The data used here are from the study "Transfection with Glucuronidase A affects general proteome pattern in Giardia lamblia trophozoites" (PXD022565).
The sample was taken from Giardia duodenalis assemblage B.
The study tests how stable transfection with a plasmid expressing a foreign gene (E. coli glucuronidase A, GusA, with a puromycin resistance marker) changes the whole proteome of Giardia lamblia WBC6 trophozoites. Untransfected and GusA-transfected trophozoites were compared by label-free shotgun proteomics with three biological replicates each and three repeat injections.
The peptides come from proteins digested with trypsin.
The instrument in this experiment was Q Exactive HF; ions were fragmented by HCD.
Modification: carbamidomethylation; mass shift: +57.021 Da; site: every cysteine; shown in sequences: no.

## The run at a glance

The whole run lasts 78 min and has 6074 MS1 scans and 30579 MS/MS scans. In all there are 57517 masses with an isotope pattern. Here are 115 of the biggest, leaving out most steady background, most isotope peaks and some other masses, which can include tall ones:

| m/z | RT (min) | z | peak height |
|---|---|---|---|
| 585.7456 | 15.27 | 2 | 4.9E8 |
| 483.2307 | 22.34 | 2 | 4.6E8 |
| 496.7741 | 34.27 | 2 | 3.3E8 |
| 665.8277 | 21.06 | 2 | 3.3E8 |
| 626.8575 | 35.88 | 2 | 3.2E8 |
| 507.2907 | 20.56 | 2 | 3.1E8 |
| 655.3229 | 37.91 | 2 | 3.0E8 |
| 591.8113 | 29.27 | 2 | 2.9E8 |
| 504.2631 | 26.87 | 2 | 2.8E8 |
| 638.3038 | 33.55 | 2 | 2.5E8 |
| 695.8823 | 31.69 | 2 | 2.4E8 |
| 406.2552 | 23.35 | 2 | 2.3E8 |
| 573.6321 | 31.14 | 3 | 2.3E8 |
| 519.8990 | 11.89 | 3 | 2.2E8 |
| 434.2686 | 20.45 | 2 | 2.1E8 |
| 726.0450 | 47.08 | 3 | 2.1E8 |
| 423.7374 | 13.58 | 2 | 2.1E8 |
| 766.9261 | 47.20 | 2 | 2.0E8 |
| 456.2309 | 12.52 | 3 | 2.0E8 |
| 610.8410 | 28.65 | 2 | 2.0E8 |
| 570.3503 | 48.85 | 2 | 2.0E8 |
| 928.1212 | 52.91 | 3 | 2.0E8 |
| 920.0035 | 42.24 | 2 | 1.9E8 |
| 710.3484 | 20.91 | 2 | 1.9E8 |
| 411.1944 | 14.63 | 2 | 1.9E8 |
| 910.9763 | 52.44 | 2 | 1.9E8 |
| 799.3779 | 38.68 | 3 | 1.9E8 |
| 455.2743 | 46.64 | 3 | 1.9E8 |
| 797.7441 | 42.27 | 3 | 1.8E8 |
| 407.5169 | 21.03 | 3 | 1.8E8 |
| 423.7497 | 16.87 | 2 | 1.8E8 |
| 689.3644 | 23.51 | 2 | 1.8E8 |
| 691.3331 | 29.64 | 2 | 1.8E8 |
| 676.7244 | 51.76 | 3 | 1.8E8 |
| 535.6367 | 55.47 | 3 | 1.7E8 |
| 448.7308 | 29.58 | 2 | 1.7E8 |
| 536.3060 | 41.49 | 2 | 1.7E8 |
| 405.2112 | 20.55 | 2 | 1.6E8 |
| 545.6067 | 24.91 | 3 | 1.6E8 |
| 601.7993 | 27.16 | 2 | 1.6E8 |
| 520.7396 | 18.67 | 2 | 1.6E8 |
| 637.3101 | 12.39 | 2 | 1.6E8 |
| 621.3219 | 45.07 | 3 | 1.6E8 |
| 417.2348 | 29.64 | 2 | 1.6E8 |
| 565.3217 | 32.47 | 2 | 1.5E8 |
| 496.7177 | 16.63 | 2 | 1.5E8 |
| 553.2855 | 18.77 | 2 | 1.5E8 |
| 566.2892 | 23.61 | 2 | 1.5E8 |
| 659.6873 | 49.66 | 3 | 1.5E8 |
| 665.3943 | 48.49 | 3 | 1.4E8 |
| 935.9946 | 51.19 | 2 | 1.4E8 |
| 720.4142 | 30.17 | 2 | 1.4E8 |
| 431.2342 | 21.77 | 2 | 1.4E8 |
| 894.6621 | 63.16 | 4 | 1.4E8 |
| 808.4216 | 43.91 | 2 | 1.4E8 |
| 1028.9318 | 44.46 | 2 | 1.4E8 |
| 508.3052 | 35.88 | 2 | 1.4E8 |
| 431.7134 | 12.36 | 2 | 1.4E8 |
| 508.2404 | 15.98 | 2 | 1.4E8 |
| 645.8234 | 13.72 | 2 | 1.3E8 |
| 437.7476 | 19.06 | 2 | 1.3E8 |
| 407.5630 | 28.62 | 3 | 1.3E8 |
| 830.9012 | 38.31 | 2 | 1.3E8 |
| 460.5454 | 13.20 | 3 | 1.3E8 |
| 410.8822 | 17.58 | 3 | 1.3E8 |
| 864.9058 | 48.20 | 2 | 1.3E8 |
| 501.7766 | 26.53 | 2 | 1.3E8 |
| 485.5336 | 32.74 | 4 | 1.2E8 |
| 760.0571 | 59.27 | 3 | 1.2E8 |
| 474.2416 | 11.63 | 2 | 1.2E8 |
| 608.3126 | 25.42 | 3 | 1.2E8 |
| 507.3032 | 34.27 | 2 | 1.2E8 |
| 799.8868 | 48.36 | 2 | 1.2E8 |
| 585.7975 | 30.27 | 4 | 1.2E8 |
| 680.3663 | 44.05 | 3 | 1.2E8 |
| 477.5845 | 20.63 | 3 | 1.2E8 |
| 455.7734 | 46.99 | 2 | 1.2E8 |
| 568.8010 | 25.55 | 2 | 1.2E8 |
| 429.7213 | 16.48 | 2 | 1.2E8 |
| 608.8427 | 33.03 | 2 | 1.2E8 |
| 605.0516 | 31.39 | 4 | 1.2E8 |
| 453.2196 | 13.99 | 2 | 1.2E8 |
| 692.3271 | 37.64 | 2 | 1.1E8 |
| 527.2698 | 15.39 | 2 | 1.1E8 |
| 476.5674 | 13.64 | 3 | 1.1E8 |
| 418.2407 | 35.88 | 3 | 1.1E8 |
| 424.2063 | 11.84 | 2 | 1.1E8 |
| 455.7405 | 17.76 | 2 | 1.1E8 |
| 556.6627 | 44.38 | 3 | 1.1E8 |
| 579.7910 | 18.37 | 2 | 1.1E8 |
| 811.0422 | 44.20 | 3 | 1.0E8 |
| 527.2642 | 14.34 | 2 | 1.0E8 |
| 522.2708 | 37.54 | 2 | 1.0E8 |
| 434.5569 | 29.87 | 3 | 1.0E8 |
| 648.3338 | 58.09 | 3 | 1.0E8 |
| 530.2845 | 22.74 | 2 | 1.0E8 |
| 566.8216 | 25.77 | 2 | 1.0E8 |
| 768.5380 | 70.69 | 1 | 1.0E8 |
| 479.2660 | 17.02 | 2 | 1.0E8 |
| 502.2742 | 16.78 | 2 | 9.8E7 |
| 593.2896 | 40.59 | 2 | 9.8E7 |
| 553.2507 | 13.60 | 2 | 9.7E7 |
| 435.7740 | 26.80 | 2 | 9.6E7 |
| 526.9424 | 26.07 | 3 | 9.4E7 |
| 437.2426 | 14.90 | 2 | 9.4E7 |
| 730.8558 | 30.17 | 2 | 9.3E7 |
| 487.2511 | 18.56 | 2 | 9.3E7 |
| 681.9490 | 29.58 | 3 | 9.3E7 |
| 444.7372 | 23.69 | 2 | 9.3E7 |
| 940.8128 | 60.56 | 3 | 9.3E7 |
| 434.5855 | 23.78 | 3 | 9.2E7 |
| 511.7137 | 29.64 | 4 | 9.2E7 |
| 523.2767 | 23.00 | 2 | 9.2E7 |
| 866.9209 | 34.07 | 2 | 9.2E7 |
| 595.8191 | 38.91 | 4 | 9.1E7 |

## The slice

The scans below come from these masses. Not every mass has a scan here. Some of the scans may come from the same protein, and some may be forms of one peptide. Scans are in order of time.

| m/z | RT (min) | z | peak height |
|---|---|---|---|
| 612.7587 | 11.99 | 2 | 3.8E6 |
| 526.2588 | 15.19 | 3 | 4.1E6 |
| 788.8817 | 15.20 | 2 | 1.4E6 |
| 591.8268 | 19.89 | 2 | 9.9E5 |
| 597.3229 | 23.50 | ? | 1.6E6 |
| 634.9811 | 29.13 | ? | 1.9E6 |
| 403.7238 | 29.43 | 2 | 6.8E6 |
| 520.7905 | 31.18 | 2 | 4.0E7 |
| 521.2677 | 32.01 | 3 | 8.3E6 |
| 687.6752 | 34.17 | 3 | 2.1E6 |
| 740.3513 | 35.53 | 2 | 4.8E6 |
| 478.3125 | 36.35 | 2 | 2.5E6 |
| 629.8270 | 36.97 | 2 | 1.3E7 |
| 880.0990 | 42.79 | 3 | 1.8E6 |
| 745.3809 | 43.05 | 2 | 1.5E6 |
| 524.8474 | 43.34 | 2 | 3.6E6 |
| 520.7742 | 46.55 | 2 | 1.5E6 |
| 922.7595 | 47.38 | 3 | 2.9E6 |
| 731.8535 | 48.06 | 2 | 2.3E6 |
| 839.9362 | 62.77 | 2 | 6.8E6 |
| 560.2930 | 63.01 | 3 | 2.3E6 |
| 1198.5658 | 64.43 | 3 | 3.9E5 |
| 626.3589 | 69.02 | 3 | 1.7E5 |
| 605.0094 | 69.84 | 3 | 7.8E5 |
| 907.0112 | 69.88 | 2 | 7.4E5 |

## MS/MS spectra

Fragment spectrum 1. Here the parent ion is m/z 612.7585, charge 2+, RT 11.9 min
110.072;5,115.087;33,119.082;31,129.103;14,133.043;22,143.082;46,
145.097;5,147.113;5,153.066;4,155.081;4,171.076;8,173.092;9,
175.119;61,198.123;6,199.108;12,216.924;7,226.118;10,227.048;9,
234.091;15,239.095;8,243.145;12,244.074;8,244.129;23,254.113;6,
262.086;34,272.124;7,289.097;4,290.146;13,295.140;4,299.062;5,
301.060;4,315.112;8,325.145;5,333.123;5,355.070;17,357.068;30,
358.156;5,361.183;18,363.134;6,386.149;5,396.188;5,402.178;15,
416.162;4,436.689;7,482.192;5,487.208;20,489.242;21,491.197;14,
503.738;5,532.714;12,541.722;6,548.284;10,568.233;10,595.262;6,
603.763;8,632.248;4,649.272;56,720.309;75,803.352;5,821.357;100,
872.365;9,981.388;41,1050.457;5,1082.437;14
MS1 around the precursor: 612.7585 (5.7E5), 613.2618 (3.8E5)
Peptide call: AATCTACQADR - high
Ions assigned: y1 175.12; y2 290.15; y3 361.18; y4 489.24; y5 649.27; y6 720.31; y7 821.36; y8 981.39; y8(2+) 491.20; y9 1082.44; y9(2+) 541.72; b2 143.08; b3 244.13; y5-NH3 632.25; y7-H2O 803.35; y7-H2O(2+) 402.18; y8-H2O(2+) 482.19; y9-H2O(2+) 532.71; y10-H2O(2+) 568.23; b3-H2O 226.12; b4-H2O 386.15; a2 115.09; int AT-CO 145.10; int AT-H2O 155.08; int AT 173.09; int TC-CO 234.09; int TC-H2O 244.07; int TC 262.09; int CQ 289.10; int ATC-H2O 315.11; int ATC 333.12; int TCT 363.13; immonium C(cam) 133.04

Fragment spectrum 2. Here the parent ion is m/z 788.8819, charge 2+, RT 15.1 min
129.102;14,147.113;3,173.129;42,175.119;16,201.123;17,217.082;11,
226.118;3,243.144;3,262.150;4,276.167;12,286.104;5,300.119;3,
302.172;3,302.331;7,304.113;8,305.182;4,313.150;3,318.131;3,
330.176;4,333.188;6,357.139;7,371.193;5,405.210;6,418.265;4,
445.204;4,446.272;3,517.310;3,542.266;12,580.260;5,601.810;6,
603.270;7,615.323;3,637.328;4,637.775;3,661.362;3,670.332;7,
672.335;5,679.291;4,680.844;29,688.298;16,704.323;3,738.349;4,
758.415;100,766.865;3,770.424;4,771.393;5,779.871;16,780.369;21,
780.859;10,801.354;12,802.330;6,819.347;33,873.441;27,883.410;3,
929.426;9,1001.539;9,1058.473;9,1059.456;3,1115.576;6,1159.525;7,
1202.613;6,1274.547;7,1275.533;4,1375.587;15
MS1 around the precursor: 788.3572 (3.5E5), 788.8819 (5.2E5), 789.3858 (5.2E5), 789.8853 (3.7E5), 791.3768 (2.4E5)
Peptide call: TDSASNKDPGSAIASR - high
Ions assigned: y1 175.12; y2 262.15; y3 333.19; y4 446.27; y5 517.31; y7 661.36; y8 758.42; y9 873.44; y10 1001.54; y11 1115.58; y12 1202.61; y12(2+) 601.81; y13(2+) 637.33; y14(2+) 680.84; b2 217.08; b3 304.11; b7 704.32; b8 819.35; y14-NH3(2+) 672.34; b3-H2O 286.10; b4-H2O 357.14; precursor-H2O(2+) 779.87; precursor-NH3(2+) 780.37; int NK 243.14; int PGSA 313.15; int SNK 330.18; int SNKD 445.20

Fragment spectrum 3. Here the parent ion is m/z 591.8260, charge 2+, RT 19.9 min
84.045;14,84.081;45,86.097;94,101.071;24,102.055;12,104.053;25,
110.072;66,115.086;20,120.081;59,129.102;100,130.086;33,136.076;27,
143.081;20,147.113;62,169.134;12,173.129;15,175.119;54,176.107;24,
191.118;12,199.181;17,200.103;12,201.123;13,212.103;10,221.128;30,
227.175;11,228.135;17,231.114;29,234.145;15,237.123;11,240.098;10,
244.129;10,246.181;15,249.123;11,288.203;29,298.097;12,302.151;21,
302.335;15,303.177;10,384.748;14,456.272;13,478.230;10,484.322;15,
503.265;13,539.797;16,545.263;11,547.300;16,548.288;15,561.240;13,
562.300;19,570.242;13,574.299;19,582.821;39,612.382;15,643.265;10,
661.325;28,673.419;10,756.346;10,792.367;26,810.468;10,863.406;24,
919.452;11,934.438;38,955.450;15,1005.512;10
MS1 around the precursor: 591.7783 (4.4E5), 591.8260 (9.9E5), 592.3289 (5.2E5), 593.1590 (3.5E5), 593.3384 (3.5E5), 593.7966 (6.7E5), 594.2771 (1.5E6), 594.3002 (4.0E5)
Peptide call: AAETHNLSIVK - medium
Ions assigned: y1 147.11; y2 246.18; y6 673.42; y7 810.47; y8(2+) 456.27; b2 143.08; y1-H2O 129.10; y1-NH3 130.09; y10-H2O(2+) 547.30; b9-H2O 919.45; a2 115.09; a3 244.13; precursor-H2O(2+) 582.82; immonium E-H2O 84.05; immonium K-NH3 84.08; immonium L/I 86.10; immonium E 102.06; immonium H 110.07
Looks chimeric with: FTAAMTQEQR, 2+, precursor 591.78. Ions: y1 175.12; b2 249.12; y2 303.18; y5 661.33; y6 792.37; y7 863.41; y8 934.44

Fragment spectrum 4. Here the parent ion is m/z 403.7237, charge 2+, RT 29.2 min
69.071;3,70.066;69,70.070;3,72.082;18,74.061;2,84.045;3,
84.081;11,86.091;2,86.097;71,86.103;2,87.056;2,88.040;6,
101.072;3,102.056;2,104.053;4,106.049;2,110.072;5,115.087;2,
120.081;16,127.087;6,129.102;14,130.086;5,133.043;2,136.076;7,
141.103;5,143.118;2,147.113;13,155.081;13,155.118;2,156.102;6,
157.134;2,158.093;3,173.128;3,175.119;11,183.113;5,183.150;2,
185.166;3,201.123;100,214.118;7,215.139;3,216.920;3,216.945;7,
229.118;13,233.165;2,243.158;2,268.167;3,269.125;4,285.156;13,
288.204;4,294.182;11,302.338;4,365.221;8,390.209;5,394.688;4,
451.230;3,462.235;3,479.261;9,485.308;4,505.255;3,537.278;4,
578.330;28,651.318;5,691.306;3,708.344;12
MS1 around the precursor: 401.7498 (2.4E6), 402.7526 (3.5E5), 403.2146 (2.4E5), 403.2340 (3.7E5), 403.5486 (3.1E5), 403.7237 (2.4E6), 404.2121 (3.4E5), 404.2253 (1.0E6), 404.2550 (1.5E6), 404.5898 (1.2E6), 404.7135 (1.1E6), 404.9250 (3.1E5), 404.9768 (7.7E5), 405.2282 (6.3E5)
Peptide call: DIVNAFK - fairly high
Ions assigned: y1 147.11; y2 294.18; y3 365.22; y4 479.26; y5 578.33; b2 229.12; y1-H2O 129.10; y1-NH3 130.09; y4-NH3 462.24; a1 88.04; a2 201.12; int VN 214.12; int VNA 285.16; immonium V 72.08; immonium K-NH3 84.08; immonium L/I 86.10; immonium N 87.06; immonium F 120.08

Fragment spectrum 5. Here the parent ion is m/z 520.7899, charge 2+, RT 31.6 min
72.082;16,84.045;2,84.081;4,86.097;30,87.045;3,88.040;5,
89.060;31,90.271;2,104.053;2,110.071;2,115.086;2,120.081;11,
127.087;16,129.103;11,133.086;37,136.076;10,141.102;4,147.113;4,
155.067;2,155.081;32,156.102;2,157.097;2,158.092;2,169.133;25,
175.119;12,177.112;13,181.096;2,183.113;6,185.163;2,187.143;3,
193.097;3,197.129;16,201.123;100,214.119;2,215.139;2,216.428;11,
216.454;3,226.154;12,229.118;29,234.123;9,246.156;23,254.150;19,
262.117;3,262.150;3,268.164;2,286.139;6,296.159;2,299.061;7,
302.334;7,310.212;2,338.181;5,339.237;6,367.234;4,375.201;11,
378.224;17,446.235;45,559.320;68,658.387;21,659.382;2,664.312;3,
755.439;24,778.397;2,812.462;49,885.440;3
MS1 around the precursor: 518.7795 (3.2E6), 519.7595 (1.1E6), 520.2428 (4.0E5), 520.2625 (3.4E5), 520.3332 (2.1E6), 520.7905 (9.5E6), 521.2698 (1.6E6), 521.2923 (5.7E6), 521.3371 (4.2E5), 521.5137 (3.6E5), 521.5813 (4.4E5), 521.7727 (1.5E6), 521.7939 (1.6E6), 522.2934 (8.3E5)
Peptide call: DLGPVIAEAR - high
Ions assigned: y1 175.12; y2 246.16; y3 375.20; y4 446.24; y5 559.32; y6 658.39; y7 755.44; y7(2+) 378.22; y8 812.46; b2 229.12; b3 286.14; y1-NH3 158.09; a1 88.04; a2 201.12; int GP-CO 127.09; int GP 155.08; int PV-CO 169.13; int PV 197.13; int GPV 254.15; int LGP 268.16; int PVI 310.21; int LGPV 367.23; immonium V 72.08; immonium E-H2O 84.05; immonium L/I 86.10

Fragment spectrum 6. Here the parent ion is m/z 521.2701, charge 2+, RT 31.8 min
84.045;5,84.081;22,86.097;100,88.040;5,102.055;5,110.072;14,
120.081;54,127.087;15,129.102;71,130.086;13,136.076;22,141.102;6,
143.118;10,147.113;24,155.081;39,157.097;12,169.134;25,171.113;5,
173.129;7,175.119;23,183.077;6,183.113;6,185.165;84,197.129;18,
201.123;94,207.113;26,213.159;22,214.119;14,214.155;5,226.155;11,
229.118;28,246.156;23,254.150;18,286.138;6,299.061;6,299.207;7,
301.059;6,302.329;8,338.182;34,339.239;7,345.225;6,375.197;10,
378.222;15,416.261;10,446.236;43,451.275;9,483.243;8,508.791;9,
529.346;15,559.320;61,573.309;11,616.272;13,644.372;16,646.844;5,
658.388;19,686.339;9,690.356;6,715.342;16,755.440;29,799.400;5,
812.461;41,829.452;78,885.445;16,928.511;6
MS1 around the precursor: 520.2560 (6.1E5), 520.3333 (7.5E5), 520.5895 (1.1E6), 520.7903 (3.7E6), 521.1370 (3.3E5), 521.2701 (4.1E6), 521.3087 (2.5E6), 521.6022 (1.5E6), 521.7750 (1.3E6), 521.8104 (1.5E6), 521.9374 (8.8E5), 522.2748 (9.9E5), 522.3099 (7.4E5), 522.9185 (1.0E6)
Peptide call: GVGLVYDYR - high
Ions assigned: y1 175.12; y2 338.18; y4 616.27; y5 715.34; y7 885.45; b2 157.10; b3 214.12; a2 129.10; immonium L/I 86.10; immonium D 88.04; immonium Y 136.08
Looks chimeric with: DLGPVIAEAR, 2+, precursor 520.79. Ions: b2 229.12; y2 246.16; b3 286.14; y3 375.20; y4 446.24; y5 559.32; y6 658.39; y7 755.44; y8 812.46

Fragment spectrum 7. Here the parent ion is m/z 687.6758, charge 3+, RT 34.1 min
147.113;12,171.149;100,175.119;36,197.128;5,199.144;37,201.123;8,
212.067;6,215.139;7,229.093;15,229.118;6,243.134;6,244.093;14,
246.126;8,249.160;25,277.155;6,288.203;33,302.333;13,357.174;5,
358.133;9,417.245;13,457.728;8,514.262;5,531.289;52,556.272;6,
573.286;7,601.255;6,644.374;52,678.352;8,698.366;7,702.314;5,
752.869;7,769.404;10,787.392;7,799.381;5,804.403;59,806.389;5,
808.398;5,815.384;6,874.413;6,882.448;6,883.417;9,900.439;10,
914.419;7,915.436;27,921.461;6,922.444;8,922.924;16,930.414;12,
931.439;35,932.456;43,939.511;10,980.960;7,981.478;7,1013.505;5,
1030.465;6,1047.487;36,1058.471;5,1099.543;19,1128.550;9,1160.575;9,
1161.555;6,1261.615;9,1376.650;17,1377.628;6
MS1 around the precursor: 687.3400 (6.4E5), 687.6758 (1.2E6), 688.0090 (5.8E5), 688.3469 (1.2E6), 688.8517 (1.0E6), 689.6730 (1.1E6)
Peptide call: VVNNEKDTLDQCLNEIR at M+1 - high
From: Kinase/ CMGC DYRK/ Serine/threonine protein kinase (QR46_1034, A0A132NY52)
Ions assigned: y1 175.12; y2 288.20; y3 417.25; y4 531.29; y5 644.37; y6 804.40; y7 932.46; y8 1047.49; y9 1160.58; y10 1261.62; y11 1376.65; y12(2+) 752.87; y14(2+) 874.41; y15(2+) 931.44; y16(2+) 980.96; b2 199.14; b5 556.27; b8 900.44; b10 1128.55; y4-NH3 514.26; y7-NH3 915.44; y7-H2O(2+) 457.73; y8-NH3 1030.47; y13-H2O(2+) 808.40; y15-H2O(2+) 922.44; y15-NH3(2+) 922.92; b8-NH3 883.42; a2 171.15; int TL-H2O 197.13; int LD-CO 201.12; int TL 215.14; int NN 229.09; int LD 229.12; int EI 243.13; int NE 244.09; int LDQ 357.17; int NNE 358.13

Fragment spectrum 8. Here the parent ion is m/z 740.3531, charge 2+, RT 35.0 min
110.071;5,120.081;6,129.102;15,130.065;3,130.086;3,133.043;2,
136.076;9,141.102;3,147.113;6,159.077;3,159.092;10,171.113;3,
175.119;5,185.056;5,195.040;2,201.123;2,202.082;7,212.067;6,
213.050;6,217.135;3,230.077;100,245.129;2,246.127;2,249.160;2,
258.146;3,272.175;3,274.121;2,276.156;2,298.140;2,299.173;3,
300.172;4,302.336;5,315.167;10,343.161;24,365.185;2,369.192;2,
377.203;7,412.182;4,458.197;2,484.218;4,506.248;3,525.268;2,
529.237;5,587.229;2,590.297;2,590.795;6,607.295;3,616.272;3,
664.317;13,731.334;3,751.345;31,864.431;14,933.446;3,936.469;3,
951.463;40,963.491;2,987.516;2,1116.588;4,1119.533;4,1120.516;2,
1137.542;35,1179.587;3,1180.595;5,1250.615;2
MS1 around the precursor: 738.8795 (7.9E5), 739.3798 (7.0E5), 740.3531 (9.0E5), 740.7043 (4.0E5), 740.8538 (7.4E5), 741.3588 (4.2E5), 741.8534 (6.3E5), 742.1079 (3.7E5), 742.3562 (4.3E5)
Peptide call: DNIWSISGTETEK - high
Ions assigned: y1 147.11; y2 276.16; y3 377.20; y4 506.25; y5 607.30; y6 664.32; y7 751.35; y8 864.43; y9 951.46; y10 1137.54; b2 230.08; b3 343.16; b4 529.24; b5 616.27; y1-H2O 129.10; y1-NH3 130.09; y2-H2O 258.15; y9-H2O 933.45; y10-H2O 1119.53; y10-NH3 1120.52; b2-H2O 212.07; b2-NH3 213.05; a2 202.08; a3 315.17; int GT 159.08; int SI 201.12; int IW-CO 272.18; int WS 274.12; int IW 300.17; immonium W 159.09

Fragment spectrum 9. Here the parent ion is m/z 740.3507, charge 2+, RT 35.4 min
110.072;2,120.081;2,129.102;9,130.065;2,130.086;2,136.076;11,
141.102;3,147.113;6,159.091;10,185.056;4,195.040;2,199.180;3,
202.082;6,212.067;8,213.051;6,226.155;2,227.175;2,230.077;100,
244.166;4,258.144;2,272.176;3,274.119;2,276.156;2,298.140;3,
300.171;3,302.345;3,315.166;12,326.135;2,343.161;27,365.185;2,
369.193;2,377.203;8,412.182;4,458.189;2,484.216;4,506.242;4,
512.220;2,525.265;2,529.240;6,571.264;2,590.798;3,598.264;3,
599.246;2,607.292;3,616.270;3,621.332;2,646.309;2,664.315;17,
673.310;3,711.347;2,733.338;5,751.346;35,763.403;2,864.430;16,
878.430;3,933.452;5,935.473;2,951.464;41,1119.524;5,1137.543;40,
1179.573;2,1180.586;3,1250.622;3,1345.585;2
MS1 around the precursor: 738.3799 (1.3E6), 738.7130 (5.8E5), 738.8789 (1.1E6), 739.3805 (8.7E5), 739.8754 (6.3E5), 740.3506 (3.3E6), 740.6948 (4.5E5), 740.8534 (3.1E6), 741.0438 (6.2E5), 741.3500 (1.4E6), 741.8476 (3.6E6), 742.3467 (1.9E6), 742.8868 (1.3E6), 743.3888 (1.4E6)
Same precursor as scan 8 and at about the same time. Shared peaks include that scan's y3, y4, y5, y6, y7, y8, y9 and y10.
Peptide call: DNIWSISGTETEK - high
Ions assigned: y1 147.11; y2 276.16; y3 377.20; y4 506.24; y5 607.29; y6 664.32; y7 751.35; y8 864.43; y9 951.46; y10 1137.54; y11 1250.62; b2 230.08; b3 343.16; b4 529.24; b5 616.27; y1-H2O 129.10; y1-NH3 130.09; y2-H2O 258.14; y6-H2O 646.31; y7-H2O 733.34; y9-H2O 933.45; y10-H2O 1119.52; b2-H2O 212.07; b2-NH3 213.05; b3-NH3 326.14; b5-H2O 598.26; b5-NH3 599.25; b6-H2O 711.35; a2 202.08; a3 315.17; int IW-CO 272.18; int WS 274.12; int IW 300.17; immonium W 159.09

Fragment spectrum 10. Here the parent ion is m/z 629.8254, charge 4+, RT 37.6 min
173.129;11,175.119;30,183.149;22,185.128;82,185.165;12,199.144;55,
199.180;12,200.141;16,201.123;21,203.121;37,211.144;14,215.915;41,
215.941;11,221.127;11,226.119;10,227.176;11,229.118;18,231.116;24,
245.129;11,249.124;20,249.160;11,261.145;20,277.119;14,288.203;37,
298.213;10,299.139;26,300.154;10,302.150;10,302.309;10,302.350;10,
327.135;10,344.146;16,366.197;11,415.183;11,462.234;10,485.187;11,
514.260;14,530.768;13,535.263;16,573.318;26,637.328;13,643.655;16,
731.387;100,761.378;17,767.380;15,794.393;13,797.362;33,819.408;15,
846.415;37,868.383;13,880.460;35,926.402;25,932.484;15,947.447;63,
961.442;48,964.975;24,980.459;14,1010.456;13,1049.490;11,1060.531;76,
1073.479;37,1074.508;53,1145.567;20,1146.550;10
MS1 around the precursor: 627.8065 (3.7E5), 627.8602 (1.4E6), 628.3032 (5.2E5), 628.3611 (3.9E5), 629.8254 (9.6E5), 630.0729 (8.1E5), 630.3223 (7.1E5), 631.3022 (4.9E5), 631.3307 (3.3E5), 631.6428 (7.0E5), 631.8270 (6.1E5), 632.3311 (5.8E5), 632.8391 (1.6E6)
Peptide call: VMFPIPQKADEDHKPYASMLAK - low
From: Kinase/ CMGC DYRK/ Serine/threonine protein kinase (QR46_1034, A0A132NY52), if the peptide is right
Ions assigned: y8 880.46; y17(2+) 964.98; y17(3+) 643.66; b2 231.12; y2-H2O 200.14; y2-NH3 201.12; a2 203.12
Looks chimeric with: IALDDPVSLCR, 2+, precursor 629.83. Ions: y1 175.12; b2 185.13; b3 298.21; y4 535.26; y6 731.39; y7 846.42; y8 961.44; y10 1145.57

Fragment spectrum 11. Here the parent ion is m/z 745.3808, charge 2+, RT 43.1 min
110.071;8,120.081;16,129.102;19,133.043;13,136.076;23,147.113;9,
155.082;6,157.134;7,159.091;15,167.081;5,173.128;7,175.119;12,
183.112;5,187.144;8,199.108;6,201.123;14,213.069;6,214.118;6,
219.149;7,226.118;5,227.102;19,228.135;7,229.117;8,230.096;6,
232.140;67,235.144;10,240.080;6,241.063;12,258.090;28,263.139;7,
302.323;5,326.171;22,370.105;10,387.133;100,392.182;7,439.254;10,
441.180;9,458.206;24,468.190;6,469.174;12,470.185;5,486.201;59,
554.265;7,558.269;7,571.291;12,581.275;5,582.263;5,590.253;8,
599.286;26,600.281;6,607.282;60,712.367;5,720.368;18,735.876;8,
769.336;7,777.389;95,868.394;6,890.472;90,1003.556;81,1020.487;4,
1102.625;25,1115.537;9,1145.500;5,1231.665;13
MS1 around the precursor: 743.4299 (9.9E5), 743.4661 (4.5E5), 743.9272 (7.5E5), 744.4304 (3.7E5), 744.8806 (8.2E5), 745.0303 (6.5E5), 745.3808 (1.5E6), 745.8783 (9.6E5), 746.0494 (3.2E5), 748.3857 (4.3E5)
Peptide call: CPEVILGLPYDGR at M+1 - high
From: Kinase/ CMGC DYRK/ Serine/threonine protein kinase (QR46_1034, A0A132NY52)
Ions assigned: y1 175.12; y2 232.14; y5 607.28; y6 720.37; y7 777.39; y8 890.47; y9 1003.56; y10 1102.63; y11 1231.67; b2 258.09; b3 387.13; b4 486.20; b5 599.29; b6 712.37; y5-NH3 590.25; b2-H2O 240.08; b4-H2O 468.19; b5-H2O 581.28; a1 133.04; a2 230.10; a4 458.21; a5 571.29; precursor-H2O(2+) 735.88; int PE-CO 199.11; int EV-CO 201.12; int PE 227.10; int EV 229.12; int PEV 326.17; int PEVI 439.25; immonium Y 136.08

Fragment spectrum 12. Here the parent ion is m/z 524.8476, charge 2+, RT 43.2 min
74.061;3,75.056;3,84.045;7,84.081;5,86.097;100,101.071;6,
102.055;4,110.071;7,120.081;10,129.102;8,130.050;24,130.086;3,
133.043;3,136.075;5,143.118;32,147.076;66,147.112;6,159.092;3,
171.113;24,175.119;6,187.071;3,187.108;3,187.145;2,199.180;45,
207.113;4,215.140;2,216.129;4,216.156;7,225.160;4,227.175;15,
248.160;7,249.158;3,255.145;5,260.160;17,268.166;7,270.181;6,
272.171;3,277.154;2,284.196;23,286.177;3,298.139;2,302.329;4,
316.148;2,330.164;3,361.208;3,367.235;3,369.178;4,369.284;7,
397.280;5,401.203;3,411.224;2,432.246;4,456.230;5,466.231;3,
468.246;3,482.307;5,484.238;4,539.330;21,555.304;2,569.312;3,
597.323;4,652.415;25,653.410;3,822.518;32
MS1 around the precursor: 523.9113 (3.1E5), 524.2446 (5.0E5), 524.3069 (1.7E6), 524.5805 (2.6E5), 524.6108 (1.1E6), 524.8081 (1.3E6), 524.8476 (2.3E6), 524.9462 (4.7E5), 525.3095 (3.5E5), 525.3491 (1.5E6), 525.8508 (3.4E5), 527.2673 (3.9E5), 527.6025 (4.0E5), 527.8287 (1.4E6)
Peptide call: LIGIIGPIPR - high
From: Kinase/ CMGC DYRK/ Serine/threonine protein kinase (QR46_1034, A0A132NY52)
Ions assigned: y1 175.12; y2 272.17; y4 482.31; y5 539.33; y6 652.42; y8 822.52; b2 227.18; b3 284.20; b4 397.28; y2-NH3 255.15; a2 199.18; a4 369.28; int IG-CO 143.12; int IG 171.11; int IGP 268.17; immonium L/I 86.10

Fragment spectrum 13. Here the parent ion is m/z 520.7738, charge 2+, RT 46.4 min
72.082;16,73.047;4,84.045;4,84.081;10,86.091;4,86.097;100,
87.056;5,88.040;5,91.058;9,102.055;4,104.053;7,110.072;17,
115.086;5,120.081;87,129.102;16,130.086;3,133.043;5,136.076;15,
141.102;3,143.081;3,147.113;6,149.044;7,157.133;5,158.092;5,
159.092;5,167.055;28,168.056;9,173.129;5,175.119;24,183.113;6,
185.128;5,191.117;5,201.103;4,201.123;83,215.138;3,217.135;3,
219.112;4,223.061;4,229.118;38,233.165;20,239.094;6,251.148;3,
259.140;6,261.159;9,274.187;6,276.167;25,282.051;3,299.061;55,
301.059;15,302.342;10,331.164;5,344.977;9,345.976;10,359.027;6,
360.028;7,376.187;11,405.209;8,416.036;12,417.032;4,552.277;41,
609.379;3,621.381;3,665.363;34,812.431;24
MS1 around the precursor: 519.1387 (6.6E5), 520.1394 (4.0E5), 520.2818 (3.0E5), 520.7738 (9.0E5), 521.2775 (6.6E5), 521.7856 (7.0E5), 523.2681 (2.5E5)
Peptide call: DLFLFETR - high
From: Kinase/ CMGC DYRK/ Serine/threonine protein kinase (QR46_1034, A0A132NY52)
Ions assigned: y1 175.12; y2 276.17; y3 405.21; y4 552.28; y5 665.36; y6 812.43; b2 229.12; b3 376.19; y1-NH3 158.09; y2-NH3 259.14; a1 88.04; a2 201.12; int LF-CO 233.17; int LF 261.16; immonium E-H2O 84.05; immonium L/I 86.10; immonium E 102.06; immonium F 120.08

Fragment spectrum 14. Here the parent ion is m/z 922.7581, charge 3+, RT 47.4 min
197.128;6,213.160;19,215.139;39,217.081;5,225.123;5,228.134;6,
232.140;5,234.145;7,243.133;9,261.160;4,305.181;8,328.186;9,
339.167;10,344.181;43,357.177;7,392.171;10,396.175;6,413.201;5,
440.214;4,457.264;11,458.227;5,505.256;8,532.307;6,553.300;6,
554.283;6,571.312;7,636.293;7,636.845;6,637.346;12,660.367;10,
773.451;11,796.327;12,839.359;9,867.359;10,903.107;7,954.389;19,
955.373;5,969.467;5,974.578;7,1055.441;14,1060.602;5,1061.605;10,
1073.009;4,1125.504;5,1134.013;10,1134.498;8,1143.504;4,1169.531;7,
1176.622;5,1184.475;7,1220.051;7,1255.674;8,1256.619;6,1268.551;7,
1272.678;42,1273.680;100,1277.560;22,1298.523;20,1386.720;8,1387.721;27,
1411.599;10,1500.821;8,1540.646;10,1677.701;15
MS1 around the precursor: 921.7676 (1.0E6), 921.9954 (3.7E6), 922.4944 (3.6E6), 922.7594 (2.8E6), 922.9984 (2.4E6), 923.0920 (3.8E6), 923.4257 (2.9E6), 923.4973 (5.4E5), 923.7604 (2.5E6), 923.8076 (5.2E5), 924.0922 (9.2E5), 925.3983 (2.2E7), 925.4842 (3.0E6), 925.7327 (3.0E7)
Peptide call: LVDTANNTFIHEINETSACMICGR - high
Ions assigned: y2 232.14; y3 392.17; y4 505.26; y5 636.29; y6 796.33; y7 867.36; y8 954.39; y9 1055.44; y10 1184.48; y11 1298.52; y12 1411.60; y13 1540.65; y14 1677.70; y14(2+) 839.36; y19(2+) 1134.01; y20(2+) 1169.53; y21(2+) 1220.05; y22(2+) 1277.56; b2 213.16; b3 328.19; y19-NH3(2+) 1125.50; y22-H2O(2+) 1268.55; int EIN-H2O 339.17; int EIN 357.18; int INET 458.23
Looks chimeric with: TLELNPDSSIIQNLASK, 2+, precursor 921.99. Ions: b2 215.14; y2 234.15; y3 305.18; b3 344.18; b4 457.26; y5 532.31; y6 660.37; y7 773.45; y10 1060.60; y12 1272.68; y13 1386.72

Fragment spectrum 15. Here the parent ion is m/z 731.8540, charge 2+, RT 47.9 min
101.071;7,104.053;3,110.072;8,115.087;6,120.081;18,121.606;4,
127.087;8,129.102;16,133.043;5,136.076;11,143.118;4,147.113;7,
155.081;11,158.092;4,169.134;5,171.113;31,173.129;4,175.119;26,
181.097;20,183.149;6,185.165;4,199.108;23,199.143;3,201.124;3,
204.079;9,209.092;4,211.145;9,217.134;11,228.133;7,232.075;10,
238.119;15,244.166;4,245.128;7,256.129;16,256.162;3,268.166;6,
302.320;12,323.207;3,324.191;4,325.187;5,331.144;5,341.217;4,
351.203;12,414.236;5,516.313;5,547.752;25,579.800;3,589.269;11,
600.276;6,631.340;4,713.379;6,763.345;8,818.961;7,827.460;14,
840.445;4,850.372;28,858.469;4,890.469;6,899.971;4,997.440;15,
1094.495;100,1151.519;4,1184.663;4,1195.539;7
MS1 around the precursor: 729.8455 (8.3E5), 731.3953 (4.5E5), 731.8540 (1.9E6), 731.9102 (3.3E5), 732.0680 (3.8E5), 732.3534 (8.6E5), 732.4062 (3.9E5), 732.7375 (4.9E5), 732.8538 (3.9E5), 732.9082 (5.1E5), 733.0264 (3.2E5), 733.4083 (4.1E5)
Peptide call: LGPTPFSYFYDR - high
From: Kinase/ CMGC DYRK/ Serine/threonine protein kinase (QR46_1034, A0A132NY52)
Ions assigned: y1 175.12; y4 600.28; y5 763.35; y6 850.37; y7 997.44; y8 1094.50; y8(2+) 547.75; y9 1195.54; b2 171.11; b3 268.17; y1-NH3 158.09; y9-H2O(2+) 589.27; b4-H2O 351.20; a2 143.12; int GP-CO 127.09; int GP 155.08; int PT-H2O 181.10; int PT 199.11; int PF-CO 217.13; int GPT-H2O 238.12; int PF 245.13; int GPT 256.13; immonium F 120.08; immonium Y 136.08

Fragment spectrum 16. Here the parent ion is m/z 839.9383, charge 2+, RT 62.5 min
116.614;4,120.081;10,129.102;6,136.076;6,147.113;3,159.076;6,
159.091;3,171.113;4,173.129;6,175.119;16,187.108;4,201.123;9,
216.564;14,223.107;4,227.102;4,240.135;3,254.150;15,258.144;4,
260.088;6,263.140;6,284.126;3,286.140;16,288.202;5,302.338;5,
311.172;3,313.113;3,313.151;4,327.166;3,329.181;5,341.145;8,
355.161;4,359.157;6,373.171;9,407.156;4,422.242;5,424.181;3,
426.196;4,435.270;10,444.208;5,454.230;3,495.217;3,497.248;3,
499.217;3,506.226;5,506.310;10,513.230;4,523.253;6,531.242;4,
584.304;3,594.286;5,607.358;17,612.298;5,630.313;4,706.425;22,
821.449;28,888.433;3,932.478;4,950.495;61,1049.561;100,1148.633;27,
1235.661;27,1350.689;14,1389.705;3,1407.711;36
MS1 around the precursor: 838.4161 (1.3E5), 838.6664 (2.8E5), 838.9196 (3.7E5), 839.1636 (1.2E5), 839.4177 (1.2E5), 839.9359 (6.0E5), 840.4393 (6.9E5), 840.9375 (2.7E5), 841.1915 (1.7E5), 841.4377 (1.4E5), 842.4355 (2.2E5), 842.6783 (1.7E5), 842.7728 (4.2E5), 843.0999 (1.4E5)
Peptide call: ASIGDSVVEDVTAFLR - high
Ions assigned: y1 175.12; y2 288.20; y3 435.27; y4 506.31; y5 607.36; y6 706.43; y7 821.45; y8 950.50; y9 1049.56; y10 1148.63; y11 1235.66; y12 1350.69; y13 1407.71; b2 159.08; b4 329.18; b5 444.21; b6 531.24; b7 630.31; y8-H2O 932.48; y13-H2O 1389.71; b3-H2O 254.15; b4-H2O 311.17; b5-H2O 426.20; b6-H2O 513.23; b7-H2O 612.30; int IG 171.11; int SI-CO 173.13; int SV 187.11; int SI 201.12; int SIG-H2O 240.14; int SIG 258.14; int GDS 260.09; int IGD 286.14; int GDSV 359.16; int SIGD 373.17; immonium F 120.08

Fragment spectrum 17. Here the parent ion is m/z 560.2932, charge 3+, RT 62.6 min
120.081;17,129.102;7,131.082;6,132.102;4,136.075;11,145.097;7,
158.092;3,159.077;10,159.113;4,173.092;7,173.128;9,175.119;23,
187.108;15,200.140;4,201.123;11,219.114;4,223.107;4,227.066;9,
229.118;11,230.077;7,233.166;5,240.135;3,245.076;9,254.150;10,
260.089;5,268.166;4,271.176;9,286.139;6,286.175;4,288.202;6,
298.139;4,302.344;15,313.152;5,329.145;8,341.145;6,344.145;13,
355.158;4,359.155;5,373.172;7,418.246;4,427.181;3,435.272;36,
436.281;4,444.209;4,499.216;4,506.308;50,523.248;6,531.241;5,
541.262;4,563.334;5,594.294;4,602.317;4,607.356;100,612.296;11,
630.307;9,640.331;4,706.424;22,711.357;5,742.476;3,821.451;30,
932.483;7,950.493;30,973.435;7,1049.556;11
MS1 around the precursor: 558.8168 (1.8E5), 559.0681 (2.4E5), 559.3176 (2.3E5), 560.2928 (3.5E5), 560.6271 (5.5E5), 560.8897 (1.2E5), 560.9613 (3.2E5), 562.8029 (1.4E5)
Same neutral mass as scan 16, at another charge and at about the same time. Recurring here: scan 16's y2, y3, y4, y5, y6, y7, y8 and y9.
Peptide call: ASIGDSVVEDVTAFLR - high
Ions assigned: y1 175.12; y2 288.20; y3 435.27; y4 506.31; y5 607.36; y6 706.42; y7 821.45; y8 950.49; y9 1049.56; b2 159.08; b5 444.21; b6 531.24; b7 630.31; y1-NH3 158.09; y2-NH3 271.18; y3-NH3 418.25; y8-H2O 932.48; b3-H2O 254.15; b7-H2O 612.30; a2 131.08; a7 602.32; int TA-CO 145.10; int SV-CO 159.11; int TA 173.09; int SI-CO 173.13; int SV 187.11; int SI 201.12; int AF 219.11; int ED-H2O 227.07; int VE 229.12; int ED 245.08; int GDS 260.09; int SVV-H2O 268.17; int IGD 286.14; int SVV 286.18; int VED 344.15; int GDSV 359.16; int SIGD 373.17; immonium F 120.08

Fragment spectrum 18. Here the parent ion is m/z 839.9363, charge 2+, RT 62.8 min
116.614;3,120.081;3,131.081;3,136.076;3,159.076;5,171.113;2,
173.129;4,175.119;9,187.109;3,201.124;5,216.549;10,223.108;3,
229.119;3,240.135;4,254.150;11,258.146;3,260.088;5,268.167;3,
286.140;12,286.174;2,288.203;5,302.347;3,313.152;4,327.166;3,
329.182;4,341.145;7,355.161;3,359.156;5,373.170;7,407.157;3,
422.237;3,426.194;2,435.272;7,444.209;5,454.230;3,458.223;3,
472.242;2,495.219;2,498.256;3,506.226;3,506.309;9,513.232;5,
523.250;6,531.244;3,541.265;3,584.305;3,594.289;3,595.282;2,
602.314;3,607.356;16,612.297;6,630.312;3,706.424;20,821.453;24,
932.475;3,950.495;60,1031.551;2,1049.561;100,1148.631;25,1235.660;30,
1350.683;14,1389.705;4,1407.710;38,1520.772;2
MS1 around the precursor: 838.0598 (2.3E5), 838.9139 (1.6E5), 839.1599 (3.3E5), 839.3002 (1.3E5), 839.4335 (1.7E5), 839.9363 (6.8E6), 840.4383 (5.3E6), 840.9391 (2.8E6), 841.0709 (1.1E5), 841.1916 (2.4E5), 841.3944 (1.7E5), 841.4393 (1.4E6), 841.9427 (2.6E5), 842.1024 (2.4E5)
Same neutral mass as scan 17, at another charge and at about the same time. Recurring here: scan 17's y2, y3, y4, y5, y6, y7, y8 and y9.
Peptide call: ASIGDSVVEDVTAFLR - high
Ions assigned: y1 175.12; y2 288.20; y3 435.27; y4 506.31; y5 607.36; y6 706.42; y7 821.45; y8 950.50; y9 1049.56; y10 1148.63; y11 1235.66; y12 1350.68; y13 1407.71; b2 159.08; b4 329.18; b5 444.21; b6 531.24; b7 630.31; y8-H2O 932.48; y9-H2O 1031.55; y13-H2O 1389.71; b3-H2O 254.15; b5-H2O 426.19; b6-H2O 513.23; b7-H2O 612.30; a2 131.08; a7 602.31; int IG 171.11; int SI-CO 173.13; int SV 187.11; int SI 201.12; int VE 229.12; int SIG-H2O 240.14; int SIG 258.15; int GDS 260.09; int SVV-H2O 268.17; int IGD 286.14; int SVV 286.17; int GDSV 359.16; int SIGD 373.17; immonium F 120.08

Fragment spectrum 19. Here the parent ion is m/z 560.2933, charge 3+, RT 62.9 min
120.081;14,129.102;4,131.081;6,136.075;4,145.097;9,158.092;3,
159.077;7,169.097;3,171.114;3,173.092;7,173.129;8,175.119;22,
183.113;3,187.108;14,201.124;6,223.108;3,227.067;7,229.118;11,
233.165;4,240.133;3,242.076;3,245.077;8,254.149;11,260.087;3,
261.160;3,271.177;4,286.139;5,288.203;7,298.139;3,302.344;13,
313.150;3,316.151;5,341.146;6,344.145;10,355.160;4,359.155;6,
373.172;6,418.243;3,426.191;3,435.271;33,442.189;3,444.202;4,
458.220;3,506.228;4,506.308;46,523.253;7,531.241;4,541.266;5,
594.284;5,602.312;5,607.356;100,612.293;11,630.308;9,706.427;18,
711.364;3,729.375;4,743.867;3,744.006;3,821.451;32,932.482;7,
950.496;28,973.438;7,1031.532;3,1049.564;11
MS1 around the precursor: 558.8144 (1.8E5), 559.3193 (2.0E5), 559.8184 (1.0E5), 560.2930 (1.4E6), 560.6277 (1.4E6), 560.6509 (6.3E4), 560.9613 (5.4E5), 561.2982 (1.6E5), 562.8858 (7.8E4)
Same neutral mass as scan 18, in a different charge state and at about the same time. The peaks in common include that scan's y2, y3, y4, y5, y6, y7, y8 and y9.
Peptide call: ASIGDSVVEDVTAFLR - high
Ions assigned: y1 175.12; y2 288.20; y3 435.27; y4 506.31; y5 607.36; y6 706.43; y7 821.45; y8 950.50; y9 1049.56; b2 159.08; b5 444.20; b6 531.24; b7 630.31; b8 729.38; b10 973.44; y1-NH3 158.09; y2-NH3 271.18; y3-NH3 418.24; y8-H2O 932.48; b3-H2O 254.15; b7-H2O 612.29; b8-H2O 711.36; a2 131.08; a7 602.31; int TA-CO 145.10; int SV-H2O 169.10; int IG 171.11; int TA 173.09; int SI-CO 173.13; int SI-H2O 183.11; int SV 187.11; int SI 201.12; int ED-H2O 227.07; int VE 229.12; int FL-CO 233.17; int GDS-H2O 242.08; int ED 245.08; int GDS 260.09; int FL 261.16; int IGD 286.14; int DVT-H2O 298.14; int DVT 316.15; int VED 344.15; int GDSV 359.16; int SIGD 373.17; immonium F 120.08

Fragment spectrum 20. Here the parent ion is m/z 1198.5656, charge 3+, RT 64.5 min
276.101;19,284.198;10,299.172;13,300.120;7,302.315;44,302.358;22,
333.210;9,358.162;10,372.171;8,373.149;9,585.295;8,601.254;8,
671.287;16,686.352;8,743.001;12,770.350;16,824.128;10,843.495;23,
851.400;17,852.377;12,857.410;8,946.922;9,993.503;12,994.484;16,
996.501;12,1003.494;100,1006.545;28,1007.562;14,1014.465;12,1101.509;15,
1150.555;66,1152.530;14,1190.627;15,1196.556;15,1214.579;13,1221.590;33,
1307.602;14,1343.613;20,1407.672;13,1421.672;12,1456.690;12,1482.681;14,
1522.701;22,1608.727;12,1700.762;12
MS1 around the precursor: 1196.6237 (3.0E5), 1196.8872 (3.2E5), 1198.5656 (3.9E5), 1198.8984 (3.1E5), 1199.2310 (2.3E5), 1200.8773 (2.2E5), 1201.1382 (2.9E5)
Peptide call: NQQETHLYSIELEDWALDWAFPSDEEIVSK at M+1 - fairly high
Ions assigned: y3 333.21; y9 1003.49; y10 1150.56; y11 1221.59; y12 1407.67; y13 1522.70; b5 601.25; b7 851.40; b8 1014.47; b9 1101.51; b10 1214.58; b11 1343.61; b12 1456.69; b14 1700.76; b10-H2O 1196.56; int PSD 300.12; int LED 358.16; int ELE 372.17; int DWA 373.15; int PSDEEI 671.29

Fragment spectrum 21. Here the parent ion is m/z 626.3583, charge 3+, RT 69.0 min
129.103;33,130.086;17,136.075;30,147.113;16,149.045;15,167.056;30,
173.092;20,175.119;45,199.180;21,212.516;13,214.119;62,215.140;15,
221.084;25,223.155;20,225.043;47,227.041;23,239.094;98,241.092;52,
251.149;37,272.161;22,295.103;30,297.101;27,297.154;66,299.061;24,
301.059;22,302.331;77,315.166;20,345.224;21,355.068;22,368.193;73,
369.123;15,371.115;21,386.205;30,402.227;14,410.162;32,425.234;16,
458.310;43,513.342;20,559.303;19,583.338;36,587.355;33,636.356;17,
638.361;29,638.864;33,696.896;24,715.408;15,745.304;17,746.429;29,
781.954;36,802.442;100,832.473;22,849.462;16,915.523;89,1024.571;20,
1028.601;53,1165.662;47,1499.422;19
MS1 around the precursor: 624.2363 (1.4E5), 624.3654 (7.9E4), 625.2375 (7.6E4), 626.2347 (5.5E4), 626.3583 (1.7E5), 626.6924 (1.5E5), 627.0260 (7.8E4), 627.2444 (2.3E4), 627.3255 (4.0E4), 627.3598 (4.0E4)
Peptide call: unidentified

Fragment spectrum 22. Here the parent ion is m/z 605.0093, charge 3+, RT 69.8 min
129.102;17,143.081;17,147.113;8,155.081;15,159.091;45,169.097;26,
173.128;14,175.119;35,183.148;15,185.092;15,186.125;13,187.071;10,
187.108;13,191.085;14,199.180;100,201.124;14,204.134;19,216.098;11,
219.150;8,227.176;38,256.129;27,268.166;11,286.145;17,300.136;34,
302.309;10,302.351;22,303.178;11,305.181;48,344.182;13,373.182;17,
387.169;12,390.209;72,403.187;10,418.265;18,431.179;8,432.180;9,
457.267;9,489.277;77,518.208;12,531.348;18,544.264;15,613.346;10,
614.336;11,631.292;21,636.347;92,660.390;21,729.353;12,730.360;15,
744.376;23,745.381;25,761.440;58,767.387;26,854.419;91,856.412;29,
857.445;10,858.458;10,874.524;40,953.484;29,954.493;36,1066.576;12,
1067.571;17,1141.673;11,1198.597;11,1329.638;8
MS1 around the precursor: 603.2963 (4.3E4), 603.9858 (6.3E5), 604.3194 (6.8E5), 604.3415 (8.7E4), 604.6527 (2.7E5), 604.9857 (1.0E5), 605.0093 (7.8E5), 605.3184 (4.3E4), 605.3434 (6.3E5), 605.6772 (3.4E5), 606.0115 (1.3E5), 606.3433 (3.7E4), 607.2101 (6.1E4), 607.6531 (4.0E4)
Peptide call: ADVWSLGPILTELITGK - high
From: Kinase/ CMGC DYRK/ Serine/threonine protein kinase (QR46_1034, A0A132NY52)
Ions assigned: y1 147.11; y2 204.13; y3 305.18; y4 418.27; y5 531.35; y6 660.39; y7 761.44; y8 874.52; y11 1141.67; b2 187.07; b7 729.35; y1-H2O 129.10; y2-H2O 186.13; y2-NH3 187.11; y4-NH3(2+) 201.12; int LGP 268.17; int LTE 344.18; int ILTE 457.27; immonium W 159.09
Looks chimeric with: LISPAMMLVSMFVSQR, 3+, precursor 603.99. Ions: y1 175.12; b2 227.18; y2 303.18; y3 390.21; y4 489.28; y5 636.35; b7 744.38; y6 767.39; y7 854.42; y8 953.48; y9 1066.58

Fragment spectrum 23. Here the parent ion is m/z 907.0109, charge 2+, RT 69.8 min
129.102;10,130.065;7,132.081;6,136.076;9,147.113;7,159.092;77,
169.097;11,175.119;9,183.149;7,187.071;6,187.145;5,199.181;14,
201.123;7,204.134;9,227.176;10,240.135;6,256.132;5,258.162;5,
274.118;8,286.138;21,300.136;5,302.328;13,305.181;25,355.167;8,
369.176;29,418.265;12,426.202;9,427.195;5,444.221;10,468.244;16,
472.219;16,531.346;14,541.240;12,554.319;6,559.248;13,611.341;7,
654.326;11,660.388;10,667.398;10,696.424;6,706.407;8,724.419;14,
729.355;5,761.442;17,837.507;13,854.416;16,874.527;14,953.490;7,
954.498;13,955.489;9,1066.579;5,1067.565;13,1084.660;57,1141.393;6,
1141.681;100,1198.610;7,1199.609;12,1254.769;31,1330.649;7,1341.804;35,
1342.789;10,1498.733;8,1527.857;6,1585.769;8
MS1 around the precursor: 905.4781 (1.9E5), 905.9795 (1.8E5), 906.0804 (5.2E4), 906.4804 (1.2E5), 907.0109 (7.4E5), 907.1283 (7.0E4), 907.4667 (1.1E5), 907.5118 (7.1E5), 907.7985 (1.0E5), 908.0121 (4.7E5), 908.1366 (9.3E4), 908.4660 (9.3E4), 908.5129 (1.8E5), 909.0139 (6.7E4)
Same neutral mass as scan 22, at another charge and at about the same time. The peaks in common include that scan's y2, y3, y4, y5, y6, y7, y8 and y11.
Peptide call: ADVWSLGPILTELITGK - high
From: Kinase/ CMGC DYRK/ Serine/threonine protein kinase (QR46_1034, A0A132NY52)
Ions assigned: y1 147.11; y2 204.13; y3 305.18; y4 418.27; y5 531.35; y6 660.39; y7 761.44; y8 874.53; y10 1084.66; y11 1141.68; y12 1254.77; y13 1341.80; y14 1527.86; b2 187.07; b3 286.14; b4 472.22; b5 559.25; b7 729.36; y1-H2O 129.10; b5-H2O 541.24; b6-H2O 654.33; a4 444.22; int IL-CO 199.18; int SL 201.12; int IL 227.18; int WS 274.12; int PILTE 554.32; int PILTEL 667.40; immonium W 159.09

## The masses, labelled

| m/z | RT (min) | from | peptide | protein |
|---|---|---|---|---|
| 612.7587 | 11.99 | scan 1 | AATCTACQADR | - |
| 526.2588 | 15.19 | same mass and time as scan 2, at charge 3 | TDSASNKDPGSAIASR | - |
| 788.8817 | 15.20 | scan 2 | TDSASNKDPGSAIASR | - |
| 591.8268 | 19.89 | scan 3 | AAETHNLSIVK (uncertain) | - |
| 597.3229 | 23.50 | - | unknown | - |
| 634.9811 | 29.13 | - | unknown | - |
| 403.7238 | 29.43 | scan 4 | DIVNAFK | - |
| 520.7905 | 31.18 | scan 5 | DLGPVIAEAR | - |
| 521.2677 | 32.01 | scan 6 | GVGLVYDYR | - |
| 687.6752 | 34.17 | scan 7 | VVNNEKDTLDQCLNEIR at M+1 | Kinase/ CMGC DYRK/ Serine/threonine protein kinase (A0A132NY52) |
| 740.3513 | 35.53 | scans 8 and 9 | DNIWSISGTETEK | - |
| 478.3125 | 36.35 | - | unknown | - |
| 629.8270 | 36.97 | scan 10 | VMFPIPQKADEDHKPYASMLAK (uncertain) | Kinase/ CMGC DYRK/ Serine/threonine protein kinase (A0A132NY52), if the peptide is right |
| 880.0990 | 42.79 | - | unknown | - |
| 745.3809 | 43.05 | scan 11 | CPEVILGLPYDGR at M+1 | Kinase/ CMGC DYRK/ Serine/threonine protein kinase (A0A132NY52) |
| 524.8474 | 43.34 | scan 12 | LIGIIGPIPR | Kinase/ CMGC DYRK/ Serine/threonine protein kinase (A0A132NY52) |
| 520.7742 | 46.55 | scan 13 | DLFLFETR | Kinase/ CMGC DYRK/ Serine/threonine protein kinase (A0A132NY52) |
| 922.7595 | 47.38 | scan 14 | LVDTANNTFIHEINETSACMICGR | - |
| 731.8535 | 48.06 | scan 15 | LGPTPFSYFYDR | Kinase/ CMGC DYRK/ Serine/threonine protein kinase (A0A132NY52) |
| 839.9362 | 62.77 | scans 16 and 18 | ASIGDSVVEDVTAFLR | - |
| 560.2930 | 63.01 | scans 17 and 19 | ASIGDSVVEDVTAFLR | - |
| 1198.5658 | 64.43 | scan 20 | NQQETHLYSIELEDWALDWAFPSDEEIVSK at M+1 | - |
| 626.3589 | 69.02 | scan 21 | unknown | - |
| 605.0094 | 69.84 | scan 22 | ADVWSLGPILTELITGK | Kinase/ CMGC DYRK/ Serine/threonine protein kinase (A0A132NY52) |
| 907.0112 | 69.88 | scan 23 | ADVWSLGPILTELITGK | Kinase/ CMGC DYRK/ Serine/threonine protein kinase (A0A132NY52) |

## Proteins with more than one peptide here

- Scans 7, 11, 12, 13, 15, 22 and 23: 6 peptides of Kinase/ CMGC DYRK/ Serine/threonine protein kinase (QR46_1034, A0A132NY52). These scans cover residues 224-235, 549-565, 699-728, 751-760 and 776-783 of its 864 residues. Scan 10 may belong here too.